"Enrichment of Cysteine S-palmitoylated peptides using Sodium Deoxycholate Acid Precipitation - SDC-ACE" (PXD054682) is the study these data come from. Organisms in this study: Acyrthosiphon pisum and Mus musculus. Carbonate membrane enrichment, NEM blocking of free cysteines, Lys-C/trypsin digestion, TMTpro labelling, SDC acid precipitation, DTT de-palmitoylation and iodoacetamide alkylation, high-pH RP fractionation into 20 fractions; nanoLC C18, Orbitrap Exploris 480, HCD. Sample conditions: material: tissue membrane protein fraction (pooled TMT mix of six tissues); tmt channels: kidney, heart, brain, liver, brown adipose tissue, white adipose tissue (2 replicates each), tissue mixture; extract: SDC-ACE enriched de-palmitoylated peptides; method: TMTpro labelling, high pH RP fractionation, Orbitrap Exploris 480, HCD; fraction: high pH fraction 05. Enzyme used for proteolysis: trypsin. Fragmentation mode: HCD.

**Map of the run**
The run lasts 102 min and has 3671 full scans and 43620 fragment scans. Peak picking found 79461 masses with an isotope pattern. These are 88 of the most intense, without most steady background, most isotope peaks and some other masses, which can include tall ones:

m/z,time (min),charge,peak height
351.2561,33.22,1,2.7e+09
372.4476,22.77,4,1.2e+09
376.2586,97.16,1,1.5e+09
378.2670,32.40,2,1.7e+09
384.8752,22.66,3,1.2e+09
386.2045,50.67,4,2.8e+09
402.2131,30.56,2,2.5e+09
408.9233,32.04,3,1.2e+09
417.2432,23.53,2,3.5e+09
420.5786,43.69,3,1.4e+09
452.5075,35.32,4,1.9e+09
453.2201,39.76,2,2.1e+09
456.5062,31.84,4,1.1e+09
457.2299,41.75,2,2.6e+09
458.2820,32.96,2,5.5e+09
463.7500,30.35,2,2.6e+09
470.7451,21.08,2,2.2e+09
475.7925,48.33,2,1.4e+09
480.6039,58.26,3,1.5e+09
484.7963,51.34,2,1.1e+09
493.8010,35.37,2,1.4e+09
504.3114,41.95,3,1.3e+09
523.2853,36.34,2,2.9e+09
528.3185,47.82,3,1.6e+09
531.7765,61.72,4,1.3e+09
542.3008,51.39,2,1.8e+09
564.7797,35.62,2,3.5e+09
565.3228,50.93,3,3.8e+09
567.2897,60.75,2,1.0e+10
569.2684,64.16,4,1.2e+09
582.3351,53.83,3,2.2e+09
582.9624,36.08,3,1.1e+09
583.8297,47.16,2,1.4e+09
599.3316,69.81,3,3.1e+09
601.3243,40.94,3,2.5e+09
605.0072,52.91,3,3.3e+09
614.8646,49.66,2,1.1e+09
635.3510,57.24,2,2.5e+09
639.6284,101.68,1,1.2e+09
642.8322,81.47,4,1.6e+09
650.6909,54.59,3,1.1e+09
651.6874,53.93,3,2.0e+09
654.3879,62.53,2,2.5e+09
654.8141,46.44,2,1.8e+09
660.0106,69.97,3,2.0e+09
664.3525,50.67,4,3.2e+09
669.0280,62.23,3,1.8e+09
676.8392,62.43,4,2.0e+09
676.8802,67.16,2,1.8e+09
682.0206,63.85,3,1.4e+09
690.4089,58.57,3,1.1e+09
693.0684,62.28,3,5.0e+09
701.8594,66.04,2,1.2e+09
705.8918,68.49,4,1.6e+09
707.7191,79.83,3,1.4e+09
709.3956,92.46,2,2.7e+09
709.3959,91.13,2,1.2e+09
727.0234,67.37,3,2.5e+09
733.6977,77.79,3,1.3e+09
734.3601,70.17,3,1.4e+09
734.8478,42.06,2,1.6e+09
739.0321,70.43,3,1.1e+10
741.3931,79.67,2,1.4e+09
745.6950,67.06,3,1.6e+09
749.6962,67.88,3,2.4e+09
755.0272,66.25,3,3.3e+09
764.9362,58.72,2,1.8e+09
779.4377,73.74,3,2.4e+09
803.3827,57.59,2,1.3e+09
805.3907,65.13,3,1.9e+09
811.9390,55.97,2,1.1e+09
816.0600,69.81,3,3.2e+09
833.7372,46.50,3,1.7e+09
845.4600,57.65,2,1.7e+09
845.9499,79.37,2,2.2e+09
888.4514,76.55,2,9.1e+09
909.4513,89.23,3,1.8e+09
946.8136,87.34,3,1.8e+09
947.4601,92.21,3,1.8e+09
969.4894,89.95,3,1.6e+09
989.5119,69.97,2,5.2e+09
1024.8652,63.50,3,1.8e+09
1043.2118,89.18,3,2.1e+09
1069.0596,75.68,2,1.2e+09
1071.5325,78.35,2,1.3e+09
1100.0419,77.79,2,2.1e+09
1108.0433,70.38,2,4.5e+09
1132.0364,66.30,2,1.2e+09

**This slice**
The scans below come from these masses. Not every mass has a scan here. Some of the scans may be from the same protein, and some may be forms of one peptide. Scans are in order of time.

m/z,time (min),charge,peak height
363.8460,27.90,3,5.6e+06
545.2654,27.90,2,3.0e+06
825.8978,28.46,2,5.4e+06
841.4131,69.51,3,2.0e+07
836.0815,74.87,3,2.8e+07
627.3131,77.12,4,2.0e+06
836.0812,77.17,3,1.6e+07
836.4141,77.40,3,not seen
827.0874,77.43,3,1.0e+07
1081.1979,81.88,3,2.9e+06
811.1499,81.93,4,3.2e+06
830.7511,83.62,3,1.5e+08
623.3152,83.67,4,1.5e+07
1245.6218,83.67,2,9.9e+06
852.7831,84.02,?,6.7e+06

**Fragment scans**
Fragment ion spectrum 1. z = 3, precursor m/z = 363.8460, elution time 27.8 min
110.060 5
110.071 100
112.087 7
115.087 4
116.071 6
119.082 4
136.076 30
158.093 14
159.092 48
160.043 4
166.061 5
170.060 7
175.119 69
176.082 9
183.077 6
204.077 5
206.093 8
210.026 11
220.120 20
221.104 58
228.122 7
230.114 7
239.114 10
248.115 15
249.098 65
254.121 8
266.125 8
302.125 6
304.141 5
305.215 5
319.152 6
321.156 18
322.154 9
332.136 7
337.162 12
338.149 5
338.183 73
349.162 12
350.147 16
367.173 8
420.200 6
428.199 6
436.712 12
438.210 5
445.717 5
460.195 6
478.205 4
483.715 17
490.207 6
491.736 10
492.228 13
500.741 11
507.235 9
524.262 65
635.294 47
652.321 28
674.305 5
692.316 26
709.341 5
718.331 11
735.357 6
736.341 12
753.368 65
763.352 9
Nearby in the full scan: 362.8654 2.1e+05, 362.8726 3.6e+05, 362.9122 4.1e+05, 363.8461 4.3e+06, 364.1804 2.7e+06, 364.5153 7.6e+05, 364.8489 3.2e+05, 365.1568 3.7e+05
Sequence: AQHTQWYR, 99%
Annotation:
110.060 5 ?
110.071 100 imm. H
112.087 7 imm. R-NH3
115.087 4 ?
116.071 6 ?
119.082 4 ?
136.076 30 imm. Y
158.093 14 y1-NH3
159.092 48 imm. W
160.043 4 ?
166.061 5 ?
170.060 7 ?
175.119 69 y1
176.082 9 ?
183.077 6 b2-NH3
204.077 5 ?
206.093 8 ?
210.026 11 ?
220.120 20 ?
221.104 58 internal HT-H2O
228.122 7 ?
230.114 7 internal TQ
239.114 10 internal HT
248.115 15 ?
249.098 65 ?
254.121 8 y3-NH3++
266.125 8 internal QH
302.125 6 ?
304.141 5 ?
305.215 5 ?
319.152 6 b3-H2O
321.156 18 y2-NH3
322.154 9 ?
332.136 7 ?
337.162 12 b3
338.149 5 ?
338.183 73 y2
349.162 12 internal QHT-H2O
350.147 16 ?
367.173 8 internal QHT
420.200 6 b4-H2O
428.199 6 ?
436.712 12 y6-H2O++
438.210 5 b4
445.717 5 y6++
460.195 6 ?
478.205 4 ?
483.715 17 ?
490.207 6 ?
491.736 10 ?
492.228 13 ?
500.741 11 y7-H2O++
507.235 9 y3-NH3
524.262 65 y3
635.294 47 y4-NH3
652.321 28 y4
674.305 5 ?
692.316 26 ?
709.341 5 ?
718.331 11 ?
735.357 6 y5-H2O
736.341 12 y5-NH3
753.368 65 y5
763.352 9 ?

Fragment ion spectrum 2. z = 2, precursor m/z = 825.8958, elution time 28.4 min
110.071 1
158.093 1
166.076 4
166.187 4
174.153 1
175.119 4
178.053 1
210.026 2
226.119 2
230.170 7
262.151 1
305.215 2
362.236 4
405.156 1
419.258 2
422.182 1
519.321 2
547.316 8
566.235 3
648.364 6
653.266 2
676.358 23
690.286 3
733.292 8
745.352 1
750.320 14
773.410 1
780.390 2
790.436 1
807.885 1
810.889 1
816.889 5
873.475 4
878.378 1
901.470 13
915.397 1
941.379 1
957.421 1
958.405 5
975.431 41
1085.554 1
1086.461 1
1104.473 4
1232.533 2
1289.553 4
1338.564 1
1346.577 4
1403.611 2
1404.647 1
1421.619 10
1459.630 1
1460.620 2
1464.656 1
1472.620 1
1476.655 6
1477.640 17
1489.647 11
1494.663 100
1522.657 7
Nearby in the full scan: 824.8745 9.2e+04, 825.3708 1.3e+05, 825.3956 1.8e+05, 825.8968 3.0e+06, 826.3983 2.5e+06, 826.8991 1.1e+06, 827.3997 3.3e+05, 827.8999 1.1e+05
Sequence: [TMTpro]-GGQEPQPSGSC[Carbamidomethyl]SR, 99%
Annotation:
110.071 1 ?
158.093 1 y1-NH3
166.076 4 ?
166.187 4 ?
174.153 1 ?
175.119 4 y1
178.053 1 ?
210.026 2 ?
226.119 2 internal PQ
230.170 7 ?
262.151 1 y2
305.215 2 tag ion
362.236 4 b1
405.156 1 y3-NH3
419.258 2 b2
422.182 1 y3
519.321 2 a3
547.316 8 b3
566.235 3 y5
648.364 6 a4
653.266 2 y6
676.358 23 b4
690.286 3 ?
733.292 8 y7-NH3
745.352 1 ?
750.320 14 y7
773.410 1 b5
780.390 2 ?
790.436 1 ?
807.885 1 ?
810.889 1 ?
816.889 5 precursor-H2O++
873.475 4 a6
878.378 1 y8
901.470 13 b6
915.397 1 ?
941.379 1 ?
957.421 1 y9-H2O
958.405 5 y9-NH3
975.431 41 y9
1085.554 1 b8
1086.461 1 y10-H2O
1104.473 4 y10
1232.533 2 y11
1289.553 4 y12
1338.564 1 ?
1346.577 4 ?
1403.611 2 ?
1404.647 1 ?
1421.619 10 ?
1459.630 1 ?
1460.620 2 ?
1464.656 1 ?
1472.620 1 ?
1476.655 6 ?
1477.640 17 ?
1489.647 11 ?
1494.663 100 ?
1522.657 7 ?

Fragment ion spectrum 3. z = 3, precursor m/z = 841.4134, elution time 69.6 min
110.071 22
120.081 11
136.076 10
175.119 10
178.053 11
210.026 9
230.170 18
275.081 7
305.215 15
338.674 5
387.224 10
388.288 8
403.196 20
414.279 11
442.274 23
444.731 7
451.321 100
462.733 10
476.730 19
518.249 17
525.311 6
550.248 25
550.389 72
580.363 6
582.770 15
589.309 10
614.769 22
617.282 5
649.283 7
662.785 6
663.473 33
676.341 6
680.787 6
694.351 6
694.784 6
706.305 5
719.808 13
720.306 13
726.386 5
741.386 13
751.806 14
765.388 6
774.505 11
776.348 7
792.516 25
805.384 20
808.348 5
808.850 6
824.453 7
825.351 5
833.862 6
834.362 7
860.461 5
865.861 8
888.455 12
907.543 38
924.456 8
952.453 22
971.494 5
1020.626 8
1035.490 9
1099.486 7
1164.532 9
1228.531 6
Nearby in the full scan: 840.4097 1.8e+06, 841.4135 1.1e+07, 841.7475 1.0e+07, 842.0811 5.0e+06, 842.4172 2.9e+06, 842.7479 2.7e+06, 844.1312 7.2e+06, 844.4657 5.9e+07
Sequence: [TMTpro]-HM[Oxidation]SEFM[Oxidation]EC[Carbamidomethyl]NLDELVK[TMTpro], 99%
Annotation:
110.071 22 imm. H
120.081 11 imm. F
136.076 10 ?
175.119 10 ?
178.053 11 ?
210.026 9 ?
230.170 18 ?
275.081 7 internal C[Carbamidomethyl]N
305.215 15 tag ion
338.674 5 b3++
387.224 10 ?
388.288 8 ?
403.196 20 b4++
414.279 11 a1
442.274 23 b1
444.731 7 ?
451.321 100 y1
462.733 10 ?
476.730 19 b5++
518.249 17 ?
525.311 6 b2-CH4SO
550.248 25 b6++
550.389 72 y2
580.363 6 ?
582.770 15 ?
589.309 10 b2
614.769 22 b7++
617.282 5 ?
649.283 7 ?
662.785 6 ?
663.473 33 y3
676.341 6 b3
680.787 6 ?
694.351 6 ?
694.784 6 b8++
706.305 5 ?
719.808 13 ?
720.306 13 ?
726.386 5 ?
741.386 13 b4-CH4SO
751.806 14 b9++
765.388 6 ?
774.505 11 y4-H2O
776.348 7 ?
792.516 25 y4
805.384 20 b4
808.348 5 b10++
808.850 6 b10++ M+1
824.453 7 ?
825.351 5 ?
833.862 6 ?
834.362 7 ?
860.461 5 ?
865.861 8 b11++
888.455 12 b5-CH4SO
907.543 38 y5
924.456 8 a5
952.453 22 b5
971.494 5 ?
1020.626 8 y6
1035.490 9 b6-CH4SO
1099.486 7 b6
1164.532 9 b7-CH4SO
1228.531 6 b7

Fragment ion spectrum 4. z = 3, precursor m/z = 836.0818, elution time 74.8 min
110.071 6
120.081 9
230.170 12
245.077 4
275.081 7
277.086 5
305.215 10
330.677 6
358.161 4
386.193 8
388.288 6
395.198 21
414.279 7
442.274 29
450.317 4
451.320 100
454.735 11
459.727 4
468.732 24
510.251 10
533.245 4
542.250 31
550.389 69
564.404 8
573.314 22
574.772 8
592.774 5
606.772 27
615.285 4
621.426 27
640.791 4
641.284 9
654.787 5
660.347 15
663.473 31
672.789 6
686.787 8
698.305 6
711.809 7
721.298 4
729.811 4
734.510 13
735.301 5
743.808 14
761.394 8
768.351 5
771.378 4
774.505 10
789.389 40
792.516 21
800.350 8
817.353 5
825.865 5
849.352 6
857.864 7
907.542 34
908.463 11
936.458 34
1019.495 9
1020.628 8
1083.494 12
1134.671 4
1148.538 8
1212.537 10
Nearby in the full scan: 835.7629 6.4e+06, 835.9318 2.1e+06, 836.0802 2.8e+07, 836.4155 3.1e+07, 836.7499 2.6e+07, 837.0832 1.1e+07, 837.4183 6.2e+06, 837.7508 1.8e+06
Against scan 3, this peptide measures about 15.99 Da lighter. Recurring here: that scan's b1, y1, y2, y3, y4, y5 and y6. Shifted by that mass, divided by the ion's charge: that scan's b2 to 573.314, b3 to 660.347, b3++ to 330.677, b4 to 789.389, b4++ to 395.198.
Sequence: [TMTpro]-HMSEFM[Oxidation]EC[Carbamidomethyl]NLDELVK[TMTpro], 99%
Annotation:
110.071 6 imm. H
120.081 9 imm. F
230.170 12 ?
245.077 4 internal DE
275.081 7 internal C[Carbamidomethyl]N
277.086 5 internal M[Oxidation]E
305.215 10 tag ion
330.677 6 b3++
358.161 4 internal LDE
386.193 8 b4-H2O++
388.288 6 ?
395.198 21 b4++
414.279 7 a1
442.274 29 b1
450.317 4 ?
451.320 100 y1
454.735 11 ?
459.727 4 b5-H2O++
468.732 24 b5++
510.251 10 ?
533.245 4 b6-H2O++
542.250 31 b6++
550.389 69 y2
564.404 8 ?
573.314 22 b2
574.772 8 ?
592.774 5 ?
606.772 27 b7++
615.285 4 ?
621.426 27 ?
640.791 4 ?
641.284 9 ?
654.787 5 ?
660.347 15 b3
663.473 31 y3
672.789 6 ?
686.787 8 b8++
698.305 6 ?
711.809 7 ?
721.298 4 ?
729.811 4 ?
734.510 13 ?
735.301 5 b9-NH3++
743.808 14 b9++
761.394 8 a4
768.351 5 ?
771.378 4 b4-H2O
774.505 10 y4-H2O
789.389 40 b4
792.516 21 y4
800.350 8 b10++
817.353 5 ?
825.865 5 ?
849.352 6 b11-NH3++
857.864 7 b11++
907.542 34 y5
908.463 11 a5
936.458 34 b5
1019.495 9 b6-CH4SO
1020.628 8 y6
1083.494 12 b6
1134.671 4 y7
1148.538 8 b7-CH4SO
1212.537 10 b7

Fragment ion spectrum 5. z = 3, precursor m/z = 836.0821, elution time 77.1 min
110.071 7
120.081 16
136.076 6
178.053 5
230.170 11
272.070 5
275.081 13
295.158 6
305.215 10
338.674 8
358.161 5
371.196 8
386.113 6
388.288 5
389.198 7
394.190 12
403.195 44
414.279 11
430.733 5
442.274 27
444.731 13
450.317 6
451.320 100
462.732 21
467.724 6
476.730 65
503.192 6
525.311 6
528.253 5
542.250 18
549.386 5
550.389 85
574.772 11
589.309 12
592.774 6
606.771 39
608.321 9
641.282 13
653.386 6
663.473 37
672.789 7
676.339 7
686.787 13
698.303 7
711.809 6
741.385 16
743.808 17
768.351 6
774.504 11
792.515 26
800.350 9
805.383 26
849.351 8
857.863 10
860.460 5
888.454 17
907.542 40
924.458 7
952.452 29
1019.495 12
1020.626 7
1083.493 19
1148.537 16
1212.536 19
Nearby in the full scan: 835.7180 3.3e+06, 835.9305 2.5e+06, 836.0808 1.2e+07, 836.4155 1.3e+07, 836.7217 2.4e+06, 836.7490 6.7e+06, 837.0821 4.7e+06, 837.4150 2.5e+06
The same precursor as scan 4, but 2 min later. A modification may sit on another residue here, which would move the fragments between the two sites. Recurring here: scan 4's b10++, b11++, y1, y2, y3, y4, y5 and y6.
Sequence: [TMTpro]-HM[Oxidation]SEFMEC[Carbamidomethyl]NLDELVK[TMTpro], 99%
Annotation:
110.071 7 imm. H
120.081 16 imm. F
136.076 6 ?
178.053 5 ?
230.170 11 ?
272.070 5 ?
275.081 13 internal C[Carbamidomethyl]N
295.158 6 b2++
305.215 10 tag ion
338.674 8 b3++
358.161 5 internal LDE
371.196 8 ?
386.113 6 ?
388.288 5 ?
389.198 7 ?
394.190 12 b4-H2O++
403.195 44 b4++
414.279 11 a1
430.733 5 ?
442.274 27 b1
444.731 13 ?
450.317 6 ?
451.320 100 y1
462.732 21 ?
467.724 6 b5-H2O++
476.730 65 b5++
503.192 6 internal C[Carbamidomethyl]NLD
525.311 6 b2-CH4SO
528.253 5 ?
542.250 18 b6++
549.386 5 ?
550.389 85 y2
574.772 11 ?
589.309 12 b2
592.774 6 ?
606.771 39 b7++
608.321 9 ?
641.282 13 ?
653.386 6 ?
663.473 37 y3
672.789 7 ?
676.339 7 b3
686.787 13 b8++
698.303 7 ?
711.809 6 ?
741.385 16 b4-CH4SO
743.808 17 b9++
768.351 6 ?
774.504 11 y4-H2O
792.515 26 y4
800.350 9 b10++
805.383 26 b4
849.351 8 b11-NH3++
857.863 10 b11++
860.460 5 ?
888.454 17 b5-CH4SO
907.542 40 y5
924.458 7 a5
952.452 29 b5
1019.495 12 b6-CH4SO
1020.626 7 y6
1083.493 19 b6
1148.537 16 b7-CH4SO
1212.536 19 b7

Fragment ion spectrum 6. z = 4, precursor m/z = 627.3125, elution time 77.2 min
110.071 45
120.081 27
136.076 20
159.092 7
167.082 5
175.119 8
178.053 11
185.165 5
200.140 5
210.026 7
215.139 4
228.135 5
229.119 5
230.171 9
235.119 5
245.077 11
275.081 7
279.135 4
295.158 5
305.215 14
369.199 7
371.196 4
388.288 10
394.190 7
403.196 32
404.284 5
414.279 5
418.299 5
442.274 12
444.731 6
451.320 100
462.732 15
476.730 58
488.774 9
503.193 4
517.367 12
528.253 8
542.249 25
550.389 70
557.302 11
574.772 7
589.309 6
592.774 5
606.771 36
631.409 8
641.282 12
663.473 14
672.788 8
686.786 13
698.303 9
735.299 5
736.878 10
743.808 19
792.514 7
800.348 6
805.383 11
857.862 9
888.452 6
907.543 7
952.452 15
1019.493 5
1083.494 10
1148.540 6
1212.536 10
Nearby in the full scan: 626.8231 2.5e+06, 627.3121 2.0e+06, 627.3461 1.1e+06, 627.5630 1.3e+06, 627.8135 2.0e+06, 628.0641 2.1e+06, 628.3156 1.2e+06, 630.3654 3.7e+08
The same neutral mass as scan 4, at another charge, but 2 min later. A modification may sit on another residue here, which would move the fragments between the two sites. The peaks in common include scan 4's b9++, b10++, b11++, y1, y2, y3, y4 and y5.
Sequence: [TMTpro]-HM[Oxidation]SEFMEC[Carbamidomethyl]NLDELVK[TMTpro], 99%
Annotation:
110.071 45 imm. H
120.081 27 imm. F
136.076 20 ?
159.092 7 ?
167.082 5 ?
175.119 8 ?
178.053 11 ?
185.165 5 ?
200.140 5 internal NL-CO
210.026 7 ?
215.139 4 ?
228.135 5 internal NL
229.119 5 internal LD
230.171 9 ?
235.119 5 ?
245.077 11 internal DE
275.081 7 internal C[Carbamidomethyl]N
279.135 4 ?
295.158 5 b2++
305.215 14 tag ion
369.199 7 ?
371.196 4 ?
388.288 10 ?
394.190 7 b4-H2O++
403.196 32 b4++
404.284 5 ?
414.279 5 a1
418.299 5 ?
442.274 12 b1
444.731 6 ?
451.320 100 y1
462.732 15 ?
476.730 58 b5++
488.774 9 ?
503.193 4 internal C[Carbamidomethyl]NLD
517.367 12 ?
528.253 8 ?
542.249 25 b6++
550.389 70 y2
557.302 11 ?
574.772 7 ?
589.309 6 b2
592.774 5 ?
606.771 36 b7++
631.409 8 ?
641.282 12 ?
663.473 14 y3
672.788 8 ?
686.786 13 b8++
698.303 9 ?
735.299 5 b9-NH3++
736.878 10 ?
743.808 19 b9++
792.514 7 y4
800.348 6 b10++
805.383 11 b4
857.862 9 b11++
888.452 6 b5-CH4SO
907.543 7 y5
952.452 15 b5
1019.493 5 b6-CH4SO
1083.494 10 b6
1148.540 6 b7-CH4SO
1212.536 10 b7

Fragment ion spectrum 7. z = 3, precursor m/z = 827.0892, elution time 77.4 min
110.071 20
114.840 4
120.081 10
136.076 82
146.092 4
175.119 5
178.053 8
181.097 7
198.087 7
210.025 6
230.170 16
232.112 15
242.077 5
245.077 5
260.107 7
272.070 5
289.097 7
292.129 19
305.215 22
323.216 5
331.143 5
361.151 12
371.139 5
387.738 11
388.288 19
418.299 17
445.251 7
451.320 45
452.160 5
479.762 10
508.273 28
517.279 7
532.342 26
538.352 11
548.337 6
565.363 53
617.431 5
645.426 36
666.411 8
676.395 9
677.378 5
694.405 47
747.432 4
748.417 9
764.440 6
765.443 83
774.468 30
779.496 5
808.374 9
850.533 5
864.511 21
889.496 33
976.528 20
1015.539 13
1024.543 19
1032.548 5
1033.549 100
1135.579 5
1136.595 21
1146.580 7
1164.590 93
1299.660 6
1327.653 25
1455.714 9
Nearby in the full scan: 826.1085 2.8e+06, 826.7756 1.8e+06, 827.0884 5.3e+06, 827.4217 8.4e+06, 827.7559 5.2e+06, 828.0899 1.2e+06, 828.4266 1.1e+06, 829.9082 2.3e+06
Sequence: [TMTpro]-LNLEDSGMYQC[Carbamidomethyl]VAENK[TMTpro], 99%
Annotation:
110.071 20 ?
114.840 4 ?
120.081 10 ?
136.076 82 imm. Y
146.092 4 ?
175.119 5 ?
178.053 8 ?
181.097 7 ?
198.087 7 ?
210.025 6 ?
230.170 16 ?
232.112 15 internal C[Carbamidomethyl]V-CO
242.077 5 ?
245.077 5 internal ED
260.107 7 internal C[Carbamidomethyl]V
272.070 5 ?
289.097 7 internal QC[Carbamidomethyl]
292.129 19 internal YQ
305.215 22 tag ion
323.216 5 ?
331.143 5 internal C[Carbamidomethyl]VA
361.151 12 ?
371.139 5 ?
387.738 11 ?
388.288 19 ?
418.299 17 b1
445.251 7 ?
451.320 45 y1
452.160 5 internal YQC[Carbamidomethyl]
479.762 10 ?
508.273 28 ?
517.279 7 ?
532.342 26 b2
538.352 11 ?
548.337 6 y2-NH3
565.363 53 y2
617.431 5 a3
645.426 36 b3
666.411 8 ?
676.395 9 y3-H2O
677.378 5 y3-NH3
694.405 47 y3
747.432 4 y4-H2O
748.417 9 y4-NH3
764.440 6 ?
765.443 83 y4
774.468 30 b4
779.496 5 ?
808.374 9 ?
850.533 5 ?
864.511 21 y5
889.496 33 b5
976.528 20 b6
1015.539 13 b7-H2O
1024.543 19 y6
1032.548 5 ?
1033.549 100 b7
1135.579 5 y7-NH3
1136.595 21 a8
1146.580 7 b8-H2O
1164.590 93 b8
1299.660 6 a9
1327.653 25 b9
1455.714 9 b10

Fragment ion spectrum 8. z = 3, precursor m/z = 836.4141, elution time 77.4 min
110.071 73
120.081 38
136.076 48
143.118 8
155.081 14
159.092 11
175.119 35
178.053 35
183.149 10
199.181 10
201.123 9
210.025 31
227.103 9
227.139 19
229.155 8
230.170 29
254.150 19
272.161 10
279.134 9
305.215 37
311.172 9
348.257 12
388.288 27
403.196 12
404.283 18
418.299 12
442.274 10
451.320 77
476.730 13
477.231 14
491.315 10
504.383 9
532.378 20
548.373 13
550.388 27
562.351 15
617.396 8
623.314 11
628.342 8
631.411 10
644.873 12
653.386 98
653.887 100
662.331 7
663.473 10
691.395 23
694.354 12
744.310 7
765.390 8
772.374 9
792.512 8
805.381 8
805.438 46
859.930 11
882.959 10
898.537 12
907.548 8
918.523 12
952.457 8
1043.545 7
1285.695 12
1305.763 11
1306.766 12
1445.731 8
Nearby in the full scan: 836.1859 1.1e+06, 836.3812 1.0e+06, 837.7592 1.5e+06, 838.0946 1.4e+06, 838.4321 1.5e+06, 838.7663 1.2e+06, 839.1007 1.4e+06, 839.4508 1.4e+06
Sequence: [TMTpro]-HM[Oxidation]SEFMEC[Carbamidomethyl]NLDELVK[TMTpro] isolated at M+1, 85%; else [TMTpro]-HM[Oxidation]SEFMEC[Carbamidomethyl]N[Deamidated]LDELVK[TMTpro], 15%
Deamidation and a 13C precursor both add about 1 Da.
Annotation (first sequence):
110.071 73 imm. H
120.081 38 imm. F
136.076 48 ?
143.118 8 ?
155.081 14 ?
159.092 11 ?
175.119 35 ?
178.053 35 ?
183.149 10 ?
199.181 10 ?
201.123 9 ?
210.025 31 ?
227.103 9 ?
227.139 19 ?
229.155 8 ?
230.170 29 ?
254.150 19 ?
272.161 10 ?
279.134 9 ?
305.215 37 tag ion
311.172 9 ?
348.257 12 ?
388.288 27 ?
403.196 12 b4++
404.283 18 ?
418.299 12 ?
442.274 10 b1
451.320 77 y1
476.730 13 b5++
477.231 14 b5++ M+1
491.315 10 ?
504.383 9 ?
532.378 20 y2-H2O
548.373 13 ?
550.388 27 y2
562.351 15 ?
617.396 8 ?
623.314 11 ?
628.342 8 ?
631.411 10 ?
644.873 12 ?
653.386 98 ?
653.887 100 ?
662.331 7 ?
663.473 10 y3
691.395 23 ?
694.354 12 ?
744.310 7 ?
765.390 8 ?
772.374 9 ?
792.512 8 y4
805.381 8 b4
805.438 46 ?
859.930 11 ?
882.959 10 ?
898.537 12 ?
907.548 8 y5
918.523 12 ?
952.457 8 b5
1043.545 7 ?
1285.695 12 ?
1305.763 11 ?
1306.766 12 ?
1445.731 8 ?

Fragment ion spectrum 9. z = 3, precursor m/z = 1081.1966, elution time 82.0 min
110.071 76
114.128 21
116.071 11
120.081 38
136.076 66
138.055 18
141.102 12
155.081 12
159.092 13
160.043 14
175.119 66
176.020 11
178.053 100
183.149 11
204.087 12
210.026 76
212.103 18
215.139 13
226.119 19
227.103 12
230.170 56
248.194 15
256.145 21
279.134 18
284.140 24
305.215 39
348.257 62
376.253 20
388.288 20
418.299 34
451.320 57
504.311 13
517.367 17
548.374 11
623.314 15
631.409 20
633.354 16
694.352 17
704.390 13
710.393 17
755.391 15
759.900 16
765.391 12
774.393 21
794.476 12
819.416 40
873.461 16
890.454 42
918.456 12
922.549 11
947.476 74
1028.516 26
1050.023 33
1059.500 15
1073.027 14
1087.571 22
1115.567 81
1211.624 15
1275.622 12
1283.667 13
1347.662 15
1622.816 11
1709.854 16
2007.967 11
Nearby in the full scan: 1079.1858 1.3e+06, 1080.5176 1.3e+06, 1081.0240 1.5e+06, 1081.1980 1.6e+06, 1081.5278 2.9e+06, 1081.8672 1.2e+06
Sequence: [TMTpro]-AQEADAGPAPWASGPNAAC[Carbamidomethyl]ELVLTTM[Oxidation]HR, 90%
Annotation:
110.071 76 imm. H
114.128 21 ?
116.071 11 ?
120.081 38 ?
136.076 66 ?
138.055 18 ?
141.102 12 ?
155.081 12 ?
159.092 13 imm. W
160.043 14 ?
175.119 66 y1
176.020 11 ?
178.053 100 ?
183.149 11 ?
204.087 12 ?
210.026 76 ?
212.103 18 ?
215.139 13 ?
226.119 19 internal AGP
227.103 12 ?
230.170 56 ?
248.194 15 ?
256.145 21 ?
279.134 18 ?
284.140 24 ?
305.215 39 tag ion
348.257 62 a1
376.253 20 b1
388.288 20 ?
418.299 34 ?
451.320 57 ?
504.311 13 b2
517.367 17 ?
548.374 11 ?
623.314 15 ?
631.409 20 ?
633.354 16 b3
694.352 17 ?
704.390 13 b4
710.393 17 y6-CH4SO
755.391 15 ?
759.900 16 ?
765.391 12 ?
774.393 21 y6
794.476 12 ?
819.416 40 b5
873.461 16 y7
890.454 42 b6
918.456 12 ?
922.549 11 y8-CH4SO
947.476 74 b7
1028.516 26 ?
1050.023 33 ?
1059.500 15 ?
1073.027 14 ?
1087.571 22 a9
1115.567 81 b9
1211.624 15 y10-CH4SO
1275.622 12 y10
1283.667 13 ?
1347.662 15 ?
1622.816 11 ?
1709.854 16 ?
2007.967 11 ?

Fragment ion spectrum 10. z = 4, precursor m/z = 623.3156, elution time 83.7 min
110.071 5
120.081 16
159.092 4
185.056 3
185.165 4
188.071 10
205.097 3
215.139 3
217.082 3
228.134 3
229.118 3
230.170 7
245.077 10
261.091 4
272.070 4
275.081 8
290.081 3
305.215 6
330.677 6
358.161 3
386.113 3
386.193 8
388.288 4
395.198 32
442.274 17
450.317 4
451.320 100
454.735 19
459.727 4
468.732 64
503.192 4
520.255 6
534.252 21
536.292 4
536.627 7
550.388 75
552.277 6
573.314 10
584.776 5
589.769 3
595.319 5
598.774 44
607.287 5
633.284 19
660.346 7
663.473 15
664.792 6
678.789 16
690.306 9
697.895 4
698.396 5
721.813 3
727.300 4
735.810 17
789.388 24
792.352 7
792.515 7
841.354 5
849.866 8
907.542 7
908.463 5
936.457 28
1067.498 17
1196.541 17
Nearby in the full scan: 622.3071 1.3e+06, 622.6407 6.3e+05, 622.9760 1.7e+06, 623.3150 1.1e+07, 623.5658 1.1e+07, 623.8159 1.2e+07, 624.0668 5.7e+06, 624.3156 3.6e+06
Against scan 6, this peptide measures about 15.99 Da lighter. The peaks in common include scan 6's b1, y1, y2, y3, y4 and y5. Moved by the same mass, divided by the ion's charge: that scan's b2 to 573.314, b4 to 789.388, b4++ to 395.198, b5 to 936.457, b5++ to 468.732.
Sequence: [TMTpro]-HMSEFMEC[Carbamidomethyl]NLDELVK[TMTpro], 99%
Annotation:
110.071 5 imm. H
120.081 16 imm. F
159.092 4 ?
185.056 3 ?
185.165 4 ?
188.071 10 ?
205.097 3 ?
215.139 3 ?
217.082 3 internal SE
228.134 3 internal NL
229.118 3 internal LD
230.170 7 ?
245.077 10 internal DE
261.091 4 internal ME
272.070 4 internal EC[Carbamidomethyl]-H2O
275.081 8 internal C[Carbamidomethyl]N
290.081 3 internal EC[Carbamidomethyl]
305.215 6 tag ion
330.677 6 b3++
358.161 3 internal LDE
386.113 3 ?
386.193 8 b4-H2O++
388.288 4 ?
395.198 32 b4++
442.274 17 b1
450.317 4 ?
451.320 100 y1
454.735 19 ?
459.727 4 b5-H2O++
468.732 64 b5++
503.192 4 internal C[Carbamidomethyl]NLD
520.255 6 ?
534.252 21 b6++
536.292 4 ?
536.627 7 ?
550.388 75 y2
552.277 6 ?
573.314 10 b2
584.776 5 ?
589.769 3 b7-H2O++
595.319 5 ?
598.774 44 b7++
607.287 5 ?
633.284 19 ?
660.346 7 b3
663.473 15 y3
664.792 6 ?
678.789 16 b8++
690.306 9 ?
697.895 4 ?
698.396 5 ?
721.813 3 ?
727.300 4 b9-NH3++
735.810 17 b9++
789.388 24 b4
792.352 7 b10++
792.515 7 y4
841.354 5 b11-NH3++
849.866 8 b11++
907.542 7 y5
908.463 5 a5
936.457 28 b5
1067.498 17 b6
1196.541 17 b7

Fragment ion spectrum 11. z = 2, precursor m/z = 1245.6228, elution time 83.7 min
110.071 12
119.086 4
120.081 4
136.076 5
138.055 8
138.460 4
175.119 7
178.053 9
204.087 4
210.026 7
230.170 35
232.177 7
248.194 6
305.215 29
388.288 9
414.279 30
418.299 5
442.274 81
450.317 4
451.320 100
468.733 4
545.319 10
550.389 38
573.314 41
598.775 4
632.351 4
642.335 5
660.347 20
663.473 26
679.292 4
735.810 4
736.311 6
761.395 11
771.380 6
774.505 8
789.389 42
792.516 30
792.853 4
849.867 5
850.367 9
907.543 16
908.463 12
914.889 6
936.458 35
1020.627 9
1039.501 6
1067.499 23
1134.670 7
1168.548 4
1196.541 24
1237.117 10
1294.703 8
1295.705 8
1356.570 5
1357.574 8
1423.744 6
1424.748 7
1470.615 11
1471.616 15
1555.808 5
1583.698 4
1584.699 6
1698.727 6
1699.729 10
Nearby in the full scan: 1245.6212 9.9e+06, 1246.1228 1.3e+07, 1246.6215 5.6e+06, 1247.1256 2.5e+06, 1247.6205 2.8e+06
The same neutral mass as scan 10, at another charge and at about the same time. Shared peaks include scan 10's b7++, b9++, b11++, y1, y2, y3, y4 and y5.
Sequence: [TMTpro]-HMSEFMEC[Carbamidomethyl]NLDELVK[TMTpro], 99%
Annotation:
110.071 12 imm. H
119.086 4 ?
120.081 4 imm. F
136.076 5 ?
138.055 8 ?
138.460 4 ?
175.119 7 ?
178.053 9 ?
204.087 4 ?
210.026 7 ?
230.170 35 ?
232.177 7 ?
248.194 6 ?
305.215 29 tag ion
388.288 9 ?
414.279 30 a1
418.299 5 ?
442.274 81 b1
450.317 4 ?
451.320 100 y1
468.733 4 ?
545.319 10 a2
550.389 38 y2
573.314 41 b2
598.775 4 b7++
632.351 4 a3
642.335 5 b3-H2O
660.347 20 b3
663.473 26 y3
679.292 4 ?
735.810 4 b9++
736.311 6 b9++ M+1
761.395 11 a4
771.380 6 b4-H2O
774.505 8 y4-H2O
789.389 42 b4
792.516 30 y4
792.853 4 ?
849.867 5 b11++
850.367 9 b11++ M+1
907.543 16 y5
908.463 12 a5
914.889 6 ?
936.458 35 b5
1020.627 9 y6
1039.501 6 a6
1067.499 23 b6
1134.670 7 y7
1168.548 4 a7
1196.541 24 b7
1237.117 10 precursor-NH3++
1294.703 8 y8
1295.705 8 y8 M+1
1356.570 5 b8
1357.574 8 b8 M+1
1423.744 6 y9
1424.748 7 y9 M+1
1470.615 11 b9
1471.616 15 b9 M+1
1555.808 5 ?
1583.698 4 b10
1584.699 6 b10 M+1
1698.727 6 b11
1699.729 10 b11 M+1

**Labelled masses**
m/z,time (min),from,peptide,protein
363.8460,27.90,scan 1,AQHTQWYR,Rab11fip5
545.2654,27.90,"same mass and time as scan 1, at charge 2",AQHTQWYR,Rab11fip5
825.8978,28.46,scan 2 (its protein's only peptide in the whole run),[TMTpro]-GGQEPQPSGSC[Carbamidomethyl]SR,Cacna1g (rests on one peptide)
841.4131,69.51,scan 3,[TMTpro]-HM[Oxidation]SEFM[Oxidation]EC[Carbamidomethyl]NLDELVK[TMTpro],Psma1
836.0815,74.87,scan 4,[TMTpro]-HMSEFM[Oxidation]EC[Carbamidomethyl]NLDELVK[TMTpro],Psma1
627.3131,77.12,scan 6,[TMTpro]-HM[Oxidation]SEFMEC[Carbamidomethyl]NLDELVK[TMTpro],Psma1
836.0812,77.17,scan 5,[TMTpro]-HM[Oxidation]SEFMEC[Carbamidomethyl]NLDELVK[TMTpro],Psma1
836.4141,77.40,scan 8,[TMTpro]-HM[Oxidation]SEFMEC[Carbamidomethyl]NLDELVK[TMTpro] isolated at M+1,Psma1
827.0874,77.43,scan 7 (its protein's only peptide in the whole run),[TMTpro]-LNLEDSGMYQC[Carbamidomethyl]VAENK[TMTpro],Cntn2 (rests on one peptide)
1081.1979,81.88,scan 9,[TMTpro]-AQEADAGPAPWASGPNAAC[Carbamidomethyl]ELVLTTM[Oxidation]HR,Rab11fip5
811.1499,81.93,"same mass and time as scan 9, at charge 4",[TMTpro]-AQEADAGPAPWASGPNAAC[Carbamidomethyl]ELVLTTM[Oxidation]HR,Rab11fip5
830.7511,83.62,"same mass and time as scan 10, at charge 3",[TMTpro]-HMSEFMEC[Carbamidomethyl]NLDELVK[TMTpro],Psma1
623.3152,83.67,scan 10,[TMTpro]-HMSEFMEC[Carbamidomethyl]NLDELVK[TMTpro],Psma1
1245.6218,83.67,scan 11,[TMTpro]-HMSEFMEC[Carbamidomethyl]NLDELVK[TMTpro],Psma1
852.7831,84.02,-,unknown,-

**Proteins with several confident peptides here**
- Scans 1 and 9: 2 peptides of Rab11 family-interacting protein 5 (Rab11fip5, Q8R361). These scans cover residues 88-115 and 140-147 of its 645 residues.